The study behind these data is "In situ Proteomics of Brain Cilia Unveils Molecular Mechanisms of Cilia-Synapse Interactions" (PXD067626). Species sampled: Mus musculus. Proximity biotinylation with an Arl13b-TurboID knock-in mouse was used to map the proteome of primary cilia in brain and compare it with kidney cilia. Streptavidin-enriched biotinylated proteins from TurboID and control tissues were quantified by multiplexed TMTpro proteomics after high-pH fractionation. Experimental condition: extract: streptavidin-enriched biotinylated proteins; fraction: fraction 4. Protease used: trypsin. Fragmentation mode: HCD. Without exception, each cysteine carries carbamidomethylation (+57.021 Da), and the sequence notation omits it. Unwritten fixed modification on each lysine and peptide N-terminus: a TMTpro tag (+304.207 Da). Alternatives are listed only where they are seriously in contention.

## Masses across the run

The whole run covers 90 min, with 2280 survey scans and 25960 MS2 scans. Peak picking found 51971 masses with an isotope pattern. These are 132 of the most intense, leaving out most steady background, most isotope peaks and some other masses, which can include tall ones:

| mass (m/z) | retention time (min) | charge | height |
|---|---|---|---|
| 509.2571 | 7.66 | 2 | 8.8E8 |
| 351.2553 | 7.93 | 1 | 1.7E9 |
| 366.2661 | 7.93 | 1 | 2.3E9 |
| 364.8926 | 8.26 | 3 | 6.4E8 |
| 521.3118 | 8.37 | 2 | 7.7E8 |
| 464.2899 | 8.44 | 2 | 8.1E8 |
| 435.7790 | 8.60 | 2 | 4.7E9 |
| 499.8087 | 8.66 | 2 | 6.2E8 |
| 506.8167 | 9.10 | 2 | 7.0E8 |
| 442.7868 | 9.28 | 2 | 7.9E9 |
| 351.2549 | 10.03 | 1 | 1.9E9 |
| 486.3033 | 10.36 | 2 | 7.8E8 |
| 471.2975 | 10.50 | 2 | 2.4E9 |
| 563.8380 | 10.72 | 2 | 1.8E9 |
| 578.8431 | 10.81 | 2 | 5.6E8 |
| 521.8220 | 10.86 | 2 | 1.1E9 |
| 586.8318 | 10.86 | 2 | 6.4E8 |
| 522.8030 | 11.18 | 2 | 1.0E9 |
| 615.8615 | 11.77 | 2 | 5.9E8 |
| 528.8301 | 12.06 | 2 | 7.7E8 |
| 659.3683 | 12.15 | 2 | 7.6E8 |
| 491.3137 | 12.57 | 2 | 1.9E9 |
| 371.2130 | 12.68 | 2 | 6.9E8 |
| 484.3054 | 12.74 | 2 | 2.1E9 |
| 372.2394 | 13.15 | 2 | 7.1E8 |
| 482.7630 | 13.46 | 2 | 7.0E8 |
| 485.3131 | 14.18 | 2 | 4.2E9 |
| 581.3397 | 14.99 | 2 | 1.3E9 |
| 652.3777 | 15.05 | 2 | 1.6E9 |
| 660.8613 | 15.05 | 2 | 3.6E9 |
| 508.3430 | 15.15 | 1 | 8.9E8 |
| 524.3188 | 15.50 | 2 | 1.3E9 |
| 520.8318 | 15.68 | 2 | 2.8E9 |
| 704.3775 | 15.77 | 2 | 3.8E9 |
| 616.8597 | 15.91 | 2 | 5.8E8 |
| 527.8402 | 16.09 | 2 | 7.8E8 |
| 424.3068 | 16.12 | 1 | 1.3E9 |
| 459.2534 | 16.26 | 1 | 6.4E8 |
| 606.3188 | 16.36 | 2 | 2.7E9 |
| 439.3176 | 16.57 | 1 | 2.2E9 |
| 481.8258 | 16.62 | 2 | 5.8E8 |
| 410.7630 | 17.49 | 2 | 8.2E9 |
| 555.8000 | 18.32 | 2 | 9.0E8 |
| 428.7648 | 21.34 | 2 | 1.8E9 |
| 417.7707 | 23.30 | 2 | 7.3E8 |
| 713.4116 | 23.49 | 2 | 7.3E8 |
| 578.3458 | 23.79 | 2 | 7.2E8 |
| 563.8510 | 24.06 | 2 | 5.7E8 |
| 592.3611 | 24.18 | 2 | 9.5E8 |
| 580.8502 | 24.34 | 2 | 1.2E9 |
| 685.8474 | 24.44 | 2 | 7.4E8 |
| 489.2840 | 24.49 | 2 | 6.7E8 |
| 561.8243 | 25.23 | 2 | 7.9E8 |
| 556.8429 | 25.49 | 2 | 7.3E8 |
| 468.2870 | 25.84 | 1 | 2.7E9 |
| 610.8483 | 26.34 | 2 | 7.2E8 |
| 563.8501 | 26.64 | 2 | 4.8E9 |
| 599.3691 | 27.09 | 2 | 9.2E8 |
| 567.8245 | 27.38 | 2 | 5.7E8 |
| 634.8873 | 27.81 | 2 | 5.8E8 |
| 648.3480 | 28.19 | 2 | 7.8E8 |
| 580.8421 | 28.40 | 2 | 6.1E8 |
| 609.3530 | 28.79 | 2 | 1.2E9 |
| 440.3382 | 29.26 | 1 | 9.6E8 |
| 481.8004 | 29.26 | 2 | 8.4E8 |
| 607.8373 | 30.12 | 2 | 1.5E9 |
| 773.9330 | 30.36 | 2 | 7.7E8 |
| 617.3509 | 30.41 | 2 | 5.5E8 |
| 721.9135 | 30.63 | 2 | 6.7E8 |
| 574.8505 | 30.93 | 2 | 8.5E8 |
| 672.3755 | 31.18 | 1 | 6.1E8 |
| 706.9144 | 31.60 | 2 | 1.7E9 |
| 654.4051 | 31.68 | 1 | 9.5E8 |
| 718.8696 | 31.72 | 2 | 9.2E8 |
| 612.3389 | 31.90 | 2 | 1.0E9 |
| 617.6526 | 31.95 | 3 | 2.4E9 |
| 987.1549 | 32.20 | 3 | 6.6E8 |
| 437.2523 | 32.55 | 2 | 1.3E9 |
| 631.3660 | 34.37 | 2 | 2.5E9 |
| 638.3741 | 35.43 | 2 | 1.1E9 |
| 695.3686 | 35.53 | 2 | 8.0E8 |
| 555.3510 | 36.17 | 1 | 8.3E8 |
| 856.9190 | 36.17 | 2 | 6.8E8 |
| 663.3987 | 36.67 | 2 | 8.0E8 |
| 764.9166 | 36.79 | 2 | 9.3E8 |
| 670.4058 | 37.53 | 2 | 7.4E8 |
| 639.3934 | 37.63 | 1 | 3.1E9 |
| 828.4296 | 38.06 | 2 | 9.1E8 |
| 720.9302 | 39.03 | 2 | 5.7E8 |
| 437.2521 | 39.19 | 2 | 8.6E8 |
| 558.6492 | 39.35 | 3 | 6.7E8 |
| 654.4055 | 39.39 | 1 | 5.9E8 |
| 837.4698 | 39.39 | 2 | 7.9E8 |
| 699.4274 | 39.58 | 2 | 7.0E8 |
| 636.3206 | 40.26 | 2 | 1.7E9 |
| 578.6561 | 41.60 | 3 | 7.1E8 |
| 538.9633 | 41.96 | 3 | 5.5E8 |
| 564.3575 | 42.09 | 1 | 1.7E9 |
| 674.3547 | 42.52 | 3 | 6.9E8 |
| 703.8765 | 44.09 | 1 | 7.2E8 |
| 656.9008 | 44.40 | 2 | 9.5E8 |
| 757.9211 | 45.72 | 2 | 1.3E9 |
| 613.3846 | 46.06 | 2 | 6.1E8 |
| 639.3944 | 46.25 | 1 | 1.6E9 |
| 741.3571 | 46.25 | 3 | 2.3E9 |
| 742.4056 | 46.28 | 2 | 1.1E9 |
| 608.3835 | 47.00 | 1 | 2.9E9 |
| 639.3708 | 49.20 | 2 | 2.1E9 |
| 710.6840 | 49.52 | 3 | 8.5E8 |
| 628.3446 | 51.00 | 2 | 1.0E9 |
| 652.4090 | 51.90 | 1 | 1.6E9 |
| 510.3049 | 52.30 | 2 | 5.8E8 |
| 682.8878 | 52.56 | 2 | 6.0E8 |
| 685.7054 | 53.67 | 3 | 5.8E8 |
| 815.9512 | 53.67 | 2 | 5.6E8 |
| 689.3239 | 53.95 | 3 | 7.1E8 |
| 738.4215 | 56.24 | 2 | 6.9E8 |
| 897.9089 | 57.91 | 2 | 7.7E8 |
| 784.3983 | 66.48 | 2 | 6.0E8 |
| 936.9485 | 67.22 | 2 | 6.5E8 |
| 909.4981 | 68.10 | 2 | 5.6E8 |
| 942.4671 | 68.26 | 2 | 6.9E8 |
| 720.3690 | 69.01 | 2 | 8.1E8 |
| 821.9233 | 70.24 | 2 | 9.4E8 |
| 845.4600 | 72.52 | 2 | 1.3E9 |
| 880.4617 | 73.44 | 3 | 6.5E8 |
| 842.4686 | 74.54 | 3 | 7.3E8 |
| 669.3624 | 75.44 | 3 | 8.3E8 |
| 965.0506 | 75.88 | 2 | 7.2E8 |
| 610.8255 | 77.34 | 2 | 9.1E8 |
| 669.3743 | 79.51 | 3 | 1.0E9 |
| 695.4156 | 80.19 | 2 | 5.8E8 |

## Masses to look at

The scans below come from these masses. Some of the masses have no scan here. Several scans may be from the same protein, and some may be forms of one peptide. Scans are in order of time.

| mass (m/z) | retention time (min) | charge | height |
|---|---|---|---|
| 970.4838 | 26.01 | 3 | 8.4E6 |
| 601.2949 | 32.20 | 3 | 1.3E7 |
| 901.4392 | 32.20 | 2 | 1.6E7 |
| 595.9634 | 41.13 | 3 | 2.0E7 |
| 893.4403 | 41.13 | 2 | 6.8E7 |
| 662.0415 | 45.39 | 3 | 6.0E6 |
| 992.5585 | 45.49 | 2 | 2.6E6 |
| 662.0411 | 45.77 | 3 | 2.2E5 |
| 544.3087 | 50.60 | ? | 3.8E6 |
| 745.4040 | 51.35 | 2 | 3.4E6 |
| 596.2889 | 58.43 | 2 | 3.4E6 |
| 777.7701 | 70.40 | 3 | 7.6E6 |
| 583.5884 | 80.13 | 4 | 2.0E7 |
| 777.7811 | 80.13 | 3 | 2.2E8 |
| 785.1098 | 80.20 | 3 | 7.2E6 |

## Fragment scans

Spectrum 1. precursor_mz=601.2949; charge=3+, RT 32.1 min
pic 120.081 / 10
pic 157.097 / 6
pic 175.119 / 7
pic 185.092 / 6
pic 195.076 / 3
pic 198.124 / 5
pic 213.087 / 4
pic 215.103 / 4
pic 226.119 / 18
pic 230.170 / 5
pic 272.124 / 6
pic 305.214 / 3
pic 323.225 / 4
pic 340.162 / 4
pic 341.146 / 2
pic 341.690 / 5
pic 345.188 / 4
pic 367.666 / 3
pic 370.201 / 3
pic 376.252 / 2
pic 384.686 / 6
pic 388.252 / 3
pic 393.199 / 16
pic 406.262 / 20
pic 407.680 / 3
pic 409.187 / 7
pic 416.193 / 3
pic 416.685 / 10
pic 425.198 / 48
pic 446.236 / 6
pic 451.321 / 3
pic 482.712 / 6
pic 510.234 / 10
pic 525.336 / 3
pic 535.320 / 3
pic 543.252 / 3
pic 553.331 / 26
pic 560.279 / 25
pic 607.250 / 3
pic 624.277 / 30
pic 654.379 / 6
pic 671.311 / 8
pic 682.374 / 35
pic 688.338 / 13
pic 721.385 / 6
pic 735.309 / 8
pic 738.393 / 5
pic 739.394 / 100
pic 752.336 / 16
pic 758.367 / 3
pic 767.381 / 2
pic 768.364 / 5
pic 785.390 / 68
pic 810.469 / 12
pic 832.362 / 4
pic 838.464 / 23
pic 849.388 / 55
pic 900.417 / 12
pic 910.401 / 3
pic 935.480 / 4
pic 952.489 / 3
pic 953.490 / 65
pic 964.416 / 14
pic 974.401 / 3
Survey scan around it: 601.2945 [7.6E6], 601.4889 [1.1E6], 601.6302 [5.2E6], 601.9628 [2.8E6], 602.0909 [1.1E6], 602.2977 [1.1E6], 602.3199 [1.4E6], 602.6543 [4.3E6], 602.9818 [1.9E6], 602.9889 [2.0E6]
Plausible peptides:
#1 TFEGVDPQNTSM(ox)R - confident, 99%
From: Rab GDP dissociation inhibitor alpha (Gdi1, P50396)
Fragment annotation:
m/z 120.081: imm F
m/z 157.097: GV internal
m/z 175.119: y1
m/z 185.092: DP-CO internal
m/z 198.124: PQ-CO internal
m/z 213.087: DP internal
m/z 215.103: VD internal
m/z 226.119: PQ internal
m/z 272.124: GVD internal
m/z 305.214: tag ion
m/z 340.162: PQN internal
m/z 341.146: DPQ internal
m/z 345.188: y3-CH4SO
m/z 367.666: y6-H2O^2
m/z 393.199: y7-CH4SO^2
m/z 406.262: b1
m/z 409.187: y3
m/z 416.193: y7-H2O^2
m/z 416.685: y7-NH3^2
m/z 425.198: y7^2
m/z 446.236: y4-CH4SO
m/z 482.712: y8^2
m/z 510.234: y4
m/z 525.336: a2
m/z 535.320: b2-H2O
m/z 553.331: b2
m/z 560.279: y5-CH4SO
m/z 607.250: y5-NH3
m/z 624.277: y5
m/z 654.379: a3
m/z 682.374: b3
m/z 688.338: y6-CH4SO
m/z 721.385: b4-H2O
m/z 735.309: y6-NH3
m/z 739.394: b4
m/z 752.336: y6
m/z 785.390: y7-CH4SO
m/z 810.469: a5
m/z 832.362: y7-NH3
m/z 838.464: b5
m/z 849.388: y7
m/z 900.417: y8-CH4SO
m/z 935.480: b6-H2O
m/z 953.490: b6
m/z 964.416: y8

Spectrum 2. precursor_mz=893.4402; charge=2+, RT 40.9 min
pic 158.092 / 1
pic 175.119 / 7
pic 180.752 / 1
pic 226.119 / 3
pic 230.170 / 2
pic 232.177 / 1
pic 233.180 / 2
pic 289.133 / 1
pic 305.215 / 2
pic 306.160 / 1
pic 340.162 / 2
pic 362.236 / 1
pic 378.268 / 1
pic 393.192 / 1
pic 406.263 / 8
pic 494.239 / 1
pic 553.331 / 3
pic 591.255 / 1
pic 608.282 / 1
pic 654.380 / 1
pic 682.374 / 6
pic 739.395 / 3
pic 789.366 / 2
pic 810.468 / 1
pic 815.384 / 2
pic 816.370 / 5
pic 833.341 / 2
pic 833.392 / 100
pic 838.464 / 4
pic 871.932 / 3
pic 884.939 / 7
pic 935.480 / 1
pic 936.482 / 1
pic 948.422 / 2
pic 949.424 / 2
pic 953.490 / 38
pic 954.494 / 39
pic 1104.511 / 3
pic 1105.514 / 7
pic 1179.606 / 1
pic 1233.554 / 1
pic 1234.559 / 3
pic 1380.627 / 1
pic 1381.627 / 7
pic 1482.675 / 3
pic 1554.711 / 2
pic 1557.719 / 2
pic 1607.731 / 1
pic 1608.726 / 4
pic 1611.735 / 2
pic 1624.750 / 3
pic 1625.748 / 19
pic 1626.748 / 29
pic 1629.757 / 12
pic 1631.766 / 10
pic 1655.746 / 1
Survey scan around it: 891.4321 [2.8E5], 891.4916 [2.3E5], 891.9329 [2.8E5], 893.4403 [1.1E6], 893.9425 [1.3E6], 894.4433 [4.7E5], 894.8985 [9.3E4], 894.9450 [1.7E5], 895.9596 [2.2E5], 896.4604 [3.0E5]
Against scan 1, this peptide measures about 16.00 Da lighter. The peaks in common include scan 1's b1, b2, b3, b4, b5, b6 and y1. Moved by the same mass: scan 1's y3 to 393.192, y4 to 494.239, y5 to 608.282, y7 to 833.392, y8 to 948.422.
Plausible peptides:
#1 TFEGVDPQNTSMR - confident, 99%
From: Rab GDP dissociation inhibitor alpha (Gdi1, P50396)
Fragment annotation:
m/z 158.092: y1-NH3
m/z 175.119: y1
m/z 226.119: PQ internal
m/z 289.133: y2-NH3
m/z 305.215: tag ion
m/z 306.160: y2
m/z 340.162: PQN internal
m/z 378.268: a1
m/z 393.192: y3
m/z 406.263: b1
m/z 494.239: y4
m/z 553.331: b2
m/z 591.255: y5-NH3
m/z 608.282: y5
m/z 654.380: a3
m/z 682.374: b3
m/z 739.395: b4
m/z 810.468: a5
m/z 815.384: y7-H2O
m/z 816.370: y7-NH3
m/z 833.392: y7
m/z 838.464: b5
m/z 935.480: b6-H2O
m/z 948.422: y8
m/z 949.424: y8 isotope
m/z 953.490: b6
m/z 954.494: b6 isotope
m/z 1104.511: y10
m/z 1233.554: y11
m/z 1380.627: y12

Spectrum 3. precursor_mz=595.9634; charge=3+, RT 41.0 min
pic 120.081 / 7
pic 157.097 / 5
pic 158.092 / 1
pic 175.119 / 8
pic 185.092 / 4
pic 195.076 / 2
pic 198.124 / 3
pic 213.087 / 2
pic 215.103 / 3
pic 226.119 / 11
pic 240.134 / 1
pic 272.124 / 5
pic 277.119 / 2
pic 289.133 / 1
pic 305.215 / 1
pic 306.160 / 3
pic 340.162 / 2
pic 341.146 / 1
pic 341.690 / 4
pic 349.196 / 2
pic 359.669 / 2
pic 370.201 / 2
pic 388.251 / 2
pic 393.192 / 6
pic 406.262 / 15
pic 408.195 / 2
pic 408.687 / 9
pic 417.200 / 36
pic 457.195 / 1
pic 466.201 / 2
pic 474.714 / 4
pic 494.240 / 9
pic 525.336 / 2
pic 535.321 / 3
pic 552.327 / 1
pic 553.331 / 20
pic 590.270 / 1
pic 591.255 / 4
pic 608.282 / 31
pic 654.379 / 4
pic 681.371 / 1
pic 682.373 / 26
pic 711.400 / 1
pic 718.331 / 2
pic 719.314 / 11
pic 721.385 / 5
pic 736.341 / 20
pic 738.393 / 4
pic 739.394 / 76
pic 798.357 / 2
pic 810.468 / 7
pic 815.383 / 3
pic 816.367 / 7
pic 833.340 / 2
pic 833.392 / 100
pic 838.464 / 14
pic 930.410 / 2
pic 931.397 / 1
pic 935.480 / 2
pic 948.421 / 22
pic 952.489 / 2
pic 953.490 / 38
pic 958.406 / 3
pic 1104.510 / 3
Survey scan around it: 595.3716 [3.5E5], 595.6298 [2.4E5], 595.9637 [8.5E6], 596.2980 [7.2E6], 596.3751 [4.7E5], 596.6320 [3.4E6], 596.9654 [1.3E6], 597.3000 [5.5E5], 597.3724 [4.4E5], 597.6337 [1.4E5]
Same neutral mass as scan 2, at another charge and at about the same time. Recurring here: scan 2's y1, y2, y3, y4, y5, y7, y8 and y10.
Plausible peptides:
#1 TFEGVDPQNTSMR - confident, 99%
From: Rab GDP dissociation inhibitor alpha (Gdi1, P50396)
Fragment annotation:
m/z 120.081: imm F
m/z 157.097: GV internal
m/z 158.092: y1-NH3
m/z 175.119: y1
m/z 185.092: DP-CO internal
m/z 198.124: PQ-CO internal
m/z 213.087: DP internal
m/z 215.103: VD internal
m/z 226.119: PQ internal
m/z 272.124: GVD internal
m/z 277.119: FE internal
m/z 289.133: y2-NH3
m/z 305.215: tag ion
m/z 306.160: y2
m/z 340.162: PQN internal
m/z 341.146: DPQ internal
m/z 359.669: y6-H2O^2
m/z 393.192: y3
m/z 406.262: b1
m/z 408.195: y7-H2O^2
m/z 408.687: y7-NH3^2
m/z 417.200: y7^2
m/z 466.201: y8-NH3^2
m/z 474.714: y8^2
m/z 494.240: y4
m/z 525.336: a2
m/z 535.321: b2-H2O
m/z 553.331: b2
m/z 590.270: y5-H2O
m/z 591.255: y5-NH3
m/z 608.282: y5
m/z 654.379: a3
m/z 682.373: b3
m/z 711.400: a4
m/z 718.331: y6-H2O
m/z 719.314: y6-NH3
m/z 721.385: b4-H2O
m/z 736.341: y6
m/z 739.394: b4
m/z 810.468: a5
m/z 815.383: y7-H2O
m/z 816.367: y7-NH3
m/z 833.392: y7
m/z 838.464: b5
m/z 930.410: y8-H2O
m/z 931.397: y8-NH3
m/z 935.480: b6-H2O
m/z 948.421: y8
m/z 953.490: b6
m/z 1104.510: y10

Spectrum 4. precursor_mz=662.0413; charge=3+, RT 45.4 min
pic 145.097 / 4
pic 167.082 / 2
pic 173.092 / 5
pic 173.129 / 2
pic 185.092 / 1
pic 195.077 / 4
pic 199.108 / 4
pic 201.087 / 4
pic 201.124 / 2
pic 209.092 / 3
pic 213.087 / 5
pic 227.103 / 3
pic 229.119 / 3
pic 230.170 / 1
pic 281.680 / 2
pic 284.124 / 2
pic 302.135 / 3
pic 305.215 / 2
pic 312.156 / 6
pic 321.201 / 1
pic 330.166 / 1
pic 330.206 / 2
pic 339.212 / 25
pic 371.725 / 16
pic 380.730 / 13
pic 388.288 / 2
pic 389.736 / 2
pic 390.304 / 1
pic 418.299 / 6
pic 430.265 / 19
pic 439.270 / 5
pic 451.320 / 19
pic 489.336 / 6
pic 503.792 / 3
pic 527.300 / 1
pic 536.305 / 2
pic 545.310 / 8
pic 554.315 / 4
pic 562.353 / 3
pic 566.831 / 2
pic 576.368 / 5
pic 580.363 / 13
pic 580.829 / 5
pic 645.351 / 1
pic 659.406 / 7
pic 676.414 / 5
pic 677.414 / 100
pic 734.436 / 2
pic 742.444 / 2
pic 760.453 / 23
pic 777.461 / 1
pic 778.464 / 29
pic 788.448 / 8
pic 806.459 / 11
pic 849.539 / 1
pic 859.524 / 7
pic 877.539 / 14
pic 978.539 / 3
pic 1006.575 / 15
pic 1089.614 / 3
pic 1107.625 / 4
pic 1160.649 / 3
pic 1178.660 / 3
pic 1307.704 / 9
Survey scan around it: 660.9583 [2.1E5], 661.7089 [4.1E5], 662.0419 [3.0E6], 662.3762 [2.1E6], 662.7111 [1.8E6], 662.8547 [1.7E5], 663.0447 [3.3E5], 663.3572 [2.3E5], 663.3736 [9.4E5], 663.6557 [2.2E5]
Plausible peptides:
#1 IASTTVETAEPEK - confident, 99%
From: Rab GDP dissociation inhibitor alpha (Gdi1, P50396)
Fragment annotation:
m/z 145.097: TA-CO internal
m/z 173.092: TA internal
m/z 173.129: TV-CO internal
m/z 199.108: EP-CO internal
m/z 201.087: AE internal
m/z 201.124: TV internal
m/z 209.092: EP-H2O internal
m/z 227.103: EP internal
m/z 229.119: VE internal
m/z 281.680: y2-H2O^2
m/z 284.124: ETA-H2O internal
m/z 302.135: ETA internal
m/z 305.215: tag ion
m/z 312.156: TVE-H2O internal
m/z 330.166: TVE internal
m/z 330.206: y3-H2O^2
m/z 339.212: y3^2
m/z 390.304: a1
m/z 418.299: b1
m/z 451.320: y1
m/z 489.336: b2
m/z 562.353: y2-H2O
m/z 576.368: b3
m/z 580.363: y2
m/z 645.351: y9-H2O^2
m/z 659.406: b4-H2O
m/z 677.414: b4
m/z 760.453: b5-H2O
m/z 778.464: b5
m/z 788.448: y4-H2O
m/z 806.459: y4
m/z 849.539: a6
m/z 859.524: b6-H2O
m/z 877.539: b6
m/z 978.539: y6
m/z 1006.575: b7
m/z 1089.614: b8-H2O
m/z 1107.625: b8
m/z 1160.649: b9-H2O
m/z 1178.660: b9
m/z 1307.704: b10

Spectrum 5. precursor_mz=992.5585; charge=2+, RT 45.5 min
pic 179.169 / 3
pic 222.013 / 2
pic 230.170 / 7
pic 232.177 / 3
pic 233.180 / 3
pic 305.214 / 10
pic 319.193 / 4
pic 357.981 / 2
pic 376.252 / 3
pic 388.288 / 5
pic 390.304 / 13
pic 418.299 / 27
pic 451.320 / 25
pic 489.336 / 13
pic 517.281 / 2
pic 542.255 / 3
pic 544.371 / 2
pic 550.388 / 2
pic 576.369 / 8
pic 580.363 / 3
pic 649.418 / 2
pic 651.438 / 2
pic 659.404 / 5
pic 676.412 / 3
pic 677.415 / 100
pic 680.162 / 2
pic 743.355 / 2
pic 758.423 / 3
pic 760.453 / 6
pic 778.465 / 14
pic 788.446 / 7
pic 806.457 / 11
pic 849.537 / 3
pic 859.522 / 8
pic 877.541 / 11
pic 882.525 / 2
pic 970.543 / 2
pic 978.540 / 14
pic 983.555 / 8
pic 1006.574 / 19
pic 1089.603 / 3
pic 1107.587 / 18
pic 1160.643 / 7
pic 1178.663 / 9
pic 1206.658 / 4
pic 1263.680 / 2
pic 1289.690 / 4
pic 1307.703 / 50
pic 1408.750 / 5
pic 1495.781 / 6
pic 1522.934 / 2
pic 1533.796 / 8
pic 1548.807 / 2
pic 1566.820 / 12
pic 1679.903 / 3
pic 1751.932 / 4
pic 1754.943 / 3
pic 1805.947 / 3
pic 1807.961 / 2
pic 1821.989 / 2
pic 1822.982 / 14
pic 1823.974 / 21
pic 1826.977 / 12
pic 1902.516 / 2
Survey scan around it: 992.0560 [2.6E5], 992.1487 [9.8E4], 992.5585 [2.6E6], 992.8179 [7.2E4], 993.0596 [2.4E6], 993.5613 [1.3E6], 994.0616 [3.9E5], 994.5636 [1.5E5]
The same neutral mass as scan 4, in a different charge state and at about the same time. Recurring here: scan 4's b5, b7, b9, b10, y1, y2, y4 and y6.
Plausible peptides:
#1 IASTTVETAEPEK - confident, 99%
From: Rab GDP dissociation inhibitor alpha (Gdi1, P50396)
Fragment annotation:
m/z 305.214: tag ion
m/z 390.304: a1
m/z 418.299: b1
m/z 451.320: y1
m/z 489.336: b2
m/z 576.369: b3
m/z 580.363: y2
m/z 649.418: a4
m/z 659.404: b4-H2O
m/z 677.415: b4
m/z 760.453: b5-H2O
m/z 778.465: b5
m/z 788.446: y4-H2O
m/z 806.457: y4
m/z 859.522: b6-H2O
m/z 978.540: y6
m/z 983.555: p-H2O^2
m/z 1006.574: b7
m/z 1089.603: b8-H2O
m/z 1107.587: y7
m/z 1160.643: b9-H2O
m/z 1178.663: b9
m/z 1206.658: y8
m/z 1289.690: b10-H2O
m/z 1307.703: b10
m/z 1408.750: y10
m/z 1495.781: y11
m/z 1533.796: b12
m/z 1548.807: y12-H2O
m/z 1566.820: y12

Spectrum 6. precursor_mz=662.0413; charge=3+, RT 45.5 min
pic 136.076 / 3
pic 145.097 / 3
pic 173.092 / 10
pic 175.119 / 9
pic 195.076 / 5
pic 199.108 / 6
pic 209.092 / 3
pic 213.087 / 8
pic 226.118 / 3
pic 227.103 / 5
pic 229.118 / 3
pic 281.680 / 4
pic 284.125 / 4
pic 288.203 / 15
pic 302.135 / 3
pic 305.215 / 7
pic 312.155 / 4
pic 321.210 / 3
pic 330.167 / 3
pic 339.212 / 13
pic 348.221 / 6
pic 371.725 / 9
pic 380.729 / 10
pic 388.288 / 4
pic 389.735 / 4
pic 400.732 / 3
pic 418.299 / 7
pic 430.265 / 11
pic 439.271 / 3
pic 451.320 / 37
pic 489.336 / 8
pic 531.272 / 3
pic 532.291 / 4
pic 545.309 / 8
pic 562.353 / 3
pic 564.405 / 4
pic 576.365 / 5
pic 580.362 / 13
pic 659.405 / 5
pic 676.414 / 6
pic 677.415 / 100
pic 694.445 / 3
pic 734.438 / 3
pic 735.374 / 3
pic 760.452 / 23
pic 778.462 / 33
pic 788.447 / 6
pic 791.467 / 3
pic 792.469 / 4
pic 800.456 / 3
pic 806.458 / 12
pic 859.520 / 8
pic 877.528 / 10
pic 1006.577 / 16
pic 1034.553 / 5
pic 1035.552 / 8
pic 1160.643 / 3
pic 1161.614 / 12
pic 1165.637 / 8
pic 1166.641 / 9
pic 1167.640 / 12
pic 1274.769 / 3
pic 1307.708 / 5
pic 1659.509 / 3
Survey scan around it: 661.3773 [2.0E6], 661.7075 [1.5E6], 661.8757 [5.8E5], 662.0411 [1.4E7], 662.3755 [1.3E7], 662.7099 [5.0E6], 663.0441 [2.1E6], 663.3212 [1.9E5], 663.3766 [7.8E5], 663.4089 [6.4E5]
The same precursor as scan 4 and at about the same time. Shared peaks include scan 4's b5, b6, b7, b10, y1, y2, y3^2 and y4.
Plausible peptides:
#1 IASTTVETAEPEK - confident, 99%
From: Rab GDP dissociation inhibitor alpha (Gdi1, P50396)
Fragment annotation:
m/z 145.097: TA-CO internal
m/z 173.092: TA internal
m/z 199.108: EP-CO internal
m/z 209.092: EP-H2O internal
m/z 227.103: EP internal
m/z 229.118: VE internal
m/z 281.680: y2-H2O^2
m/z 284.125: ETA-H2O internal
m/z 302.135: ETA internal
m/z 305.215: tag ion
m/z 312.155: TVE-H2O internal
m/z 330.167: TVE internal
m/z 339.212: y3^2
m/z 418.299: b1
m/z 451.320: y1
m/z 489.336: b2
m/z 562.353: y2-H2O
m/z 576.365: b3
m/z 580.362: y2
m/z 659.405: b4-H2O
m/z 677.415: b4
m/z 760.452: b5-H2O
m/z 778.462: b5
m/z 788.447: y4-H2O
m/z 806.458: y4
m/z 859.520: b6-H2O
m/z 877.528: b6
m/z 1006.577: b7
m/z 1160.643: b9-H2O
m/z 1307.708: b10

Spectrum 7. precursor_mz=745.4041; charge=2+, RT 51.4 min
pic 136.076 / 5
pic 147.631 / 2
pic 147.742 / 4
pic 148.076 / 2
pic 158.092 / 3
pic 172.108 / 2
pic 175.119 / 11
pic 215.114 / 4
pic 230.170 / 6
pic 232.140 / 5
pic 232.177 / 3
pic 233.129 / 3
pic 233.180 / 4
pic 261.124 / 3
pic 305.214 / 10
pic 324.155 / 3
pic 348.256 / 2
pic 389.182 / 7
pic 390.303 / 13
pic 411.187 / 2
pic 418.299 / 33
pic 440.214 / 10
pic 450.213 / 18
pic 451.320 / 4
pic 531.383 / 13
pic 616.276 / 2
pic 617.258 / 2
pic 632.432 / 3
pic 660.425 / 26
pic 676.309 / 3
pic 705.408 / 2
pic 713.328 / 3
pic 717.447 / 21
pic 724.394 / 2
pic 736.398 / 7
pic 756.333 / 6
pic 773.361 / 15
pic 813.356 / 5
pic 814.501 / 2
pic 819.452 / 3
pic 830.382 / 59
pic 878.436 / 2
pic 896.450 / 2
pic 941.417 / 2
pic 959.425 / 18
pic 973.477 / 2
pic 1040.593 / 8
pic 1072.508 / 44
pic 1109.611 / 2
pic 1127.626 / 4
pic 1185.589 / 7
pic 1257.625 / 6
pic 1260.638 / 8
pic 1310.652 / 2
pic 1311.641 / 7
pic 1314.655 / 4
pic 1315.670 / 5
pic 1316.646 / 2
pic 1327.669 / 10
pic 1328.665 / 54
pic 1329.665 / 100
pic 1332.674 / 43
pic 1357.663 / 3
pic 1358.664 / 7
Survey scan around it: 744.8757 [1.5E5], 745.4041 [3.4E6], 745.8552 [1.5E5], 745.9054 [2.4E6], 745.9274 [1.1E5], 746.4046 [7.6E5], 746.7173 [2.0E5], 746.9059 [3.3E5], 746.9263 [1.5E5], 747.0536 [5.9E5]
Plausible peptides:
#1 ILEGPPESMGR - confident, 99%
From: Rab GDP dissociation inhibitor alpha (Gdi1, P50396)
Fragment annotation:
m/z 158.092: y1-NH3
m/z 175.119: y1
m/z 215.114: y2-NH3
m/z 232.140: y2
m/z 305.214: tag ion
m/z 324.155: PPE internal
m/z 390.303: a1
m/z 411.187: PPES internal
m/z 418.299: b1
m/z 450.213: y4
m/z 531.383: b2
m/z 632.432: a3
m/z 660.425: b3
m/z 676.309: y6
m/z 717.447: b4
m/z 736.398: p-H2O^2
m/z 756.333: y7-NH3
m/z 773.361: y7
m/z 813.356: y8-NH3
m/z 814.501: b5
m/z 830.382: y8
m/z 941.417: y9-H2O
m/z 959.425: y9
m/z 1040.593: b7
m/z 1072.508: y10
m/z 1109.611: b8-H2O
m/z 1127.626: b8

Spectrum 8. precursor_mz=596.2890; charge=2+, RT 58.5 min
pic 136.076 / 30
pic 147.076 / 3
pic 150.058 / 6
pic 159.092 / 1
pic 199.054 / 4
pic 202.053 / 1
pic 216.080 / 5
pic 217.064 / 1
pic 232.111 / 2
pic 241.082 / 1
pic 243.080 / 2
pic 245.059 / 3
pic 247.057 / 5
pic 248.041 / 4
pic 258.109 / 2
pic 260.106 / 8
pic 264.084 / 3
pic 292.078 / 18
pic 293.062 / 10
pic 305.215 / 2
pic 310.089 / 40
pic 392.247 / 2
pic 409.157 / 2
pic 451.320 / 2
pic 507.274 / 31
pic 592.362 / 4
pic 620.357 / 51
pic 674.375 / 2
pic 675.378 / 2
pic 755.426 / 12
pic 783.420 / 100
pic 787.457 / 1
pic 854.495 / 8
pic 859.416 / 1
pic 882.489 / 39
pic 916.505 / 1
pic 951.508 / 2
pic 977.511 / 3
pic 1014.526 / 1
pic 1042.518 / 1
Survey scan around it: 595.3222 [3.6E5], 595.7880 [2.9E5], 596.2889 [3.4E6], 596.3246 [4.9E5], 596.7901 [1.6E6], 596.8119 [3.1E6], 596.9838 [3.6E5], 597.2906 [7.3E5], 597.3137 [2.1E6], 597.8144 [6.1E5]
Plausible peptides:
#1 SDIYVCM - confident, 99%
From: Rab GDP dissociation inhibitor alpha (Gdi1, P50396) (or a close relative)
Fragment annotation:
m/z 136.076: imm Y
m/z 150.058: y1
m/z 232.111: VC-CO internal
m/z 260.106: VC internal
m/z 292.078: y2-H2O
m/z 305.215: tag ion
m/z 310.089: y2
m/z 392.247: b1
m/z 409.157: y3
m/z 507.274: b2
m/z 592.362: a3
m/z 620.357: b3
m/z 755.426: a4
m/z 783.420: b4
m/z 854.495: a5
m/z 882.489: b5
m/z 1014.526: a6
m/z 1042.518: b6

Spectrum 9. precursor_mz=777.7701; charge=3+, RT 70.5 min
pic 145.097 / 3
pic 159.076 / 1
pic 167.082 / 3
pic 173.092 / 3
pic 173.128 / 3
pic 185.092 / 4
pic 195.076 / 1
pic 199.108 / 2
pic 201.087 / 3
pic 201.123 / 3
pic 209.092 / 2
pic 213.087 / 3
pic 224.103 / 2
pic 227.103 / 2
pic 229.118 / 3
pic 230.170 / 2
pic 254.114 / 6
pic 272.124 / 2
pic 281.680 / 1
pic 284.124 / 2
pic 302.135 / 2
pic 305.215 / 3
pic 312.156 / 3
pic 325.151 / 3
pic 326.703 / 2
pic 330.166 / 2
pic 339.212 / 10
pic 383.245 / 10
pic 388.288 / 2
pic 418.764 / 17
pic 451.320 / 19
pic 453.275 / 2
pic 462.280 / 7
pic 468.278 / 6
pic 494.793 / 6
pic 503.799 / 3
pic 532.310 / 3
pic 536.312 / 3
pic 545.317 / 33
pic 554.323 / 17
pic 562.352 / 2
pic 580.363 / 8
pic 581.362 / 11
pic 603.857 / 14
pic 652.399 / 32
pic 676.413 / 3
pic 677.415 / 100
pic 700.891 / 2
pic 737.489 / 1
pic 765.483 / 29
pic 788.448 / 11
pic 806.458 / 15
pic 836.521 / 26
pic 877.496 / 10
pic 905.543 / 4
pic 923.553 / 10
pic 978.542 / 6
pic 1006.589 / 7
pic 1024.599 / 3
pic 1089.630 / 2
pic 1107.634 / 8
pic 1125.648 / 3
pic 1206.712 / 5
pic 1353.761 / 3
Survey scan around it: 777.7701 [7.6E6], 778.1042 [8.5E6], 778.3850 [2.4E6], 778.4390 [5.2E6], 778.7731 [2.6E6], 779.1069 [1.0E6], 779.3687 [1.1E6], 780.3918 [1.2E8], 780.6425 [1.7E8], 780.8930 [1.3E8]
Against scan 5, the neutral mass is about 347.19 Da heavier. Shared peaks include scan 5's y1, y2, y4 and y6. Shifted by that mass: that scan's b1 to 765.483 (b4 here), b2 to 836.521 (b5 here), b3 to 923.553 (b6 here), b4 to 1024.599 (b7 here), b5 to 1125.648 (b8 here).
Plausible peptides:
#1 YIAIASTTVETAEPEK - confident, 99%
From: Rab GDP dissociation inhibitor alpha (Gdi1, P50396)
Fragment annotation:
m/z 145.097: TA-CO internal
m/z 159.076: AS internal
m/z 173.092: TA internal
m/z 173.128: TV-CO internal
m/z 199.108: EP-CO internal
m/z 201.087: AE internal
m/z 201.123: TV internal
m/z 209.092: EP-H2O internal
m/z 227.103: EP internal
m/z 229.118: VE internal
m/z 281.680: y2-H2O^2
m/z 284.124: ETA-H2O internal
m/z 302.135: ETA internal
m/z 305.215: tag ion
m/z 312.156: TVE-H2O internal
m/z 330.166: TVE internal
m/z 339.212: y3^2
m/z 451.320: y1
m/z 468.278: b1
m/z 562.352: y2-H2O
m/z 580.363: y2
m/z 581.362: b2
m/z 652.399: b3
m/z 677.415: y3
m/z 737.489: a4
m/z 765.483: b4
m/z 788.448: y4-H2O
m/z 806.458: y4
m/z 836.521: b5
m/z 877.496: y5
m/z 905.543: b6-H2O
m/z 923.553: b6
m/z 978.542: y6
m/z 1006.589: b7-H2O
m/z 1024.599: b7
m/z 1107.634: b8-H2O
m/z 1125.648: b8
m/z 1206.712: b9-H2O
m/z 1353.761: b10

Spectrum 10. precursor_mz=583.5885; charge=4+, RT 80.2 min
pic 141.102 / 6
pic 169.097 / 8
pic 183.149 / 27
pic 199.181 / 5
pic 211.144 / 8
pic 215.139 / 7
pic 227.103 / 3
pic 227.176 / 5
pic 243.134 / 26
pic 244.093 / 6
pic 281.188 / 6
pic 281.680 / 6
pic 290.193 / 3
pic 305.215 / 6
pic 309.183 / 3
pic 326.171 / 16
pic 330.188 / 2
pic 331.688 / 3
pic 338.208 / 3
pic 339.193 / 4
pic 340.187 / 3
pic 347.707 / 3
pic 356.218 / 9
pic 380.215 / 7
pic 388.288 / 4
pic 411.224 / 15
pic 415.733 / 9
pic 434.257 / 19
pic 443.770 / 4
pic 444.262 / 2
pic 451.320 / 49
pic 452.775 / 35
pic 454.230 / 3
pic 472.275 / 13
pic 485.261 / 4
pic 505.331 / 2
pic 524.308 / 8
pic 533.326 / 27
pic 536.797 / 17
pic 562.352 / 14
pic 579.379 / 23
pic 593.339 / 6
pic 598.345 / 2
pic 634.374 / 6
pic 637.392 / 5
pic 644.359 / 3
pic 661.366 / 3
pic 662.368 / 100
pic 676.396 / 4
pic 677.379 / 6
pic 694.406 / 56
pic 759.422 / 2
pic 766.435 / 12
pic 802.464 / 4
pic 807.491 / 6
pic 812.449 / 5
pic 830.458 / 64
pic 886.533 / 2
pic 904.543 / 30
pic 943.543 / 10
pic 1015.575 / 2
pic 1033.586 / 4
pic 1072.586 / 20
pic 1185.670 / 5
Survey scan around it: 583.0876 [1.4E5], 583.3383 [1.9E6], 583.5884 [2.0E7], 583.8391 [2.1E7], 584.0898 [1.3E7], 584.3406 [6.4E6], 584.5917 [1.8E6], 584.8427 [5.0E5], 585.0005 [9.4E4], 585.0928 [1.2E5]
Plausible peptides:
#1 EVEPALELLEPIDQK - confident, 99%
From: Rab GDP dissociation inhibitor alpha (Gdi1, P50396)
Fragment annotation:
m/z 141.102: PA-CO internal
m/z 169.097: PA internal
m/z 183.149: PI-CO internal
m/z 199.181: LL-CO internal
m/z 211.144: PI internal
m/z 215.139: LE-CO internal
m/z 227.103: EP internal
m/z 227.176: LL internal
m/z 243.134: LE internal
m/z 244.093: DQ internal
m/z 281.680: y2-NH3^2
m/z 290.193: y2^2
m/z 305.215: tag ion
m/z 326.171: VEP internal
m/z 338.208: LEL-H2O internal
m/z 339.193: y3-NH3^2
m/z 340.187: LEP internal
m/z 347.707: y3^2
m/z 356.218: LEL internal
m/z 411.224: EPAL internal
m/z 434.257: b1
m/z 443.770: y5-H2O^2
m/z 444.262: y5-NH3^2
m/z 451.320: y1
m/z 452.775: y5^2
m/z 454.230: PIDQ internal
m/z 485.261: ELLE internal
m/z 505.331: a2
m/z 524.308: PALEL internal
m/z 533.326: b2
m/z 562.352: y2-NH3
m/z 579.379: y2
m/z 634.374: a3
m/z 637.392: PALELL internal
m/z 644.359: b3-H2O
m/z 662.368: b3
m/z 676.396: y3-H2O
m/z 677.379: y3-NH3
m/z 694.406: y3
m/z 759.422: b4
m/z 802.464: a5
m/z 807.491: y4
m/z 812.449: b5-H2O
m/z 830.458: b5
m/z 886.533: y5-H2O
m/z 904.543: y5
m/z 943.543: b6
m/z 1015.575: y6-H2O
m/z 1033.586: y6
m/z 1072.586: b7
m/z 1185.670: b8

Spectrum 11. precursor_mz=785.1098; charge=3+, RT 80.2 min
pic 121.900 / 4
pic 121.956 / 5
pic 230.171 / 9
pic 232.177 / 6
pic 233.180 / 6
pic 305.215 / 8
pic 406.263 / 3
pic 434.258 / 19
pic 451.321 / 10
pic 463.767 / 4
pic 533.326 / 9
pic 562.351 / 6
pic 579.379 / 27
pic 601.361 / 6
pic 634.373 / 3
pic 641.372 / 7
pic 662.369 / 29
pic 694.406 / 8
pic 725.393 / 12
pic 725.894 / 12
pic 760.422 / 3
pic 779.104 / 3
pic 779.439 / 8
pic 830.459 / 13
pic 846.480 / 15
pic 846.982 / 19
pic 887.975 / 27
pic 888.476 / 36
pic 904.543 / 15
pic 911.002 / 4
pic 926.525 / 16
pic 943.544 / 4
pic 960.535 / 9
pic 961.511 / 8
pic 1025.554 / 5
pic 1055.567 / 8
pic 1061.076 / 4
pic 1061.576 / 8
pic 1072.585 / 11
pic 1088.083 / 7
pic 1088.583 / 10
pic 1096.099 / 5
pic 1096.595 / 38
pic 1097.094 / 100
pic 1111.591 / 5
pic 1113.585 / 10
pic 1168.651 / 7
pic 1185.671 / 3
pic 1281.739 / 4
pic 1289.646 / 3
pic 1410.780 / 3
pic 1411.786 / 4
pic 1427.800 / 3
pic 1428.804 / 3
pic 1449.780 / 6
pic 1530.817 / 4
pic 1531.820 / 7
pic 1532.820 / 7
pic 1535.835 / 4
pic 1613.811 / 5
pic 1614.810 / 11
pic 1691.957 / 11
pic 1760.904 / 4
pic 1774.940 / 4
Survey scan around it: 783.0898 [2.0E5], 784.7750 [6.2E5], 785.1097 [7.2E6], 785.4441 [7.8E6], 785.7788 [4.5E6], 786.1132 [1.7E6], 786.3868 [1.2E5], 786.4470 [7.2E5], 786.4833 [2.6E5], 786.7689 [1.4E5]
Relative to scan 10, this peptide measures about 21.98 Da heavier. The peaks in common include scan 10's b5, b6, b7, b8, y1, y2, y3 and y5. Moved by the same mass: that scan's y6 to 1055.567.
Plausible peptides:
#1 EVEPALELLEPIDQK + a sodium ion in place of a proton (+21.982 Da) (site open) - probable, 90%
From: Rab GDP dissociation inhibitor alpha (Gdi1, P50396)
Fragment annotation:
m/z 305.215: tag ion
m/z 406.263: a1
m/z 434.258: b1
m/z 451.321: y1
m/z 533.326: b2
m/z 562.351: y2-NH3
m/z 579.379: y2
m/z 634.373: a3
m/z 641.372: y8^2
m/z 662.369: b3
m/z 694.406: y3
m/z 779.104: p-H2O^3
m/z 779.439: p-NH3^3
m/z 830.459: b5
m/z 846.480: y12^2
m/z 846.982: y12^2 isotope
m/z 904.543: y5
m/z 911.002: y13^2
m/z 943.544: b6
m/z 960.535: y14^2
m/z 1055.567: y6
m/z 1072.585: b7
m/z 1168.651: y7
m/z 1185.671: b8
m/z 1281.739: y8
m/z 1410.780: y9
m/z 1411.786: y9 isotope
m/z 1449.780: b10
m/z 1691.957: y12
m/z 1774.940: b13

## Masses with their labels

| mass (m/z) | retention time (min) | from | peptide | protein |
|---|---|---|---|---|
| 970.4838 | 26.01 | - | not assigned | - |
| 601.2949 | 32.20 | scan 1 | TFEGVDPQNTSM(ox)R | Gdi1 |
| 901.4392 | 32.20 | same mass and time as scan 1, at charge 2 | TFEGVDPQNTSM(ox)R | Gdi1 |
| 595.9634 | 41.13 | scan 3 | TFEGVDPQNTSMR | Gdi1 |
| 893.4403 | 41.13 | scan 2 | TFEGVDPQNTSMR | Gdi1 |
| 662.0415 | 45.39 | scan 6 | IASTTVETAEPEK | Gdi1 |
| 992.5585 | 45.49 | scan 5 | IASTTVETAEPEK | Gdi1 |
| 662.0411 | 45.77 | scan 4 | IASTTVETAEPEK | Gdi1 |
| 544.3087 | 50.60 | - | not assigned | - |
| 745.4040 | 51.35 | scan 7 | ILEGPPESMGR | Gdi1 |
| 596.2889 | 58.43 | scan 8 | SDIYVCM | Gdi1 (or a close relative) |
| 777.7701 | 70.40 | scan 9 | YIAIASTTVETAEPEK | Gdi1 |
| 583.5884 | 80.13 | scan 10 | EVEPALELLEPIDQK | Gdi1 |
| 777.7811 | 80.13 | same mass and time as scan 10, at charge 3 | EVEPALELLEPIDQK | Gdi1 |
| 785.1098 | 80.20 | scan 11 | EVEPALELLEPIDQK, carrying a sodium ion in place of a proton (+21.982 Da) at an undetermined site | Gdi1 |

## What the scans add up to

- Scans 1, 2, 3, 4, 5, 6, 7, 8, 9, 10 and 11: 6 peptides of Rab GDP dissociation inhibitor alpha (Gdi1, P50396). These scans cover residues 58-68, 157-169, 330-336 and 349-379 of its 447 residues. 1 of the peptides could also come from a close relative.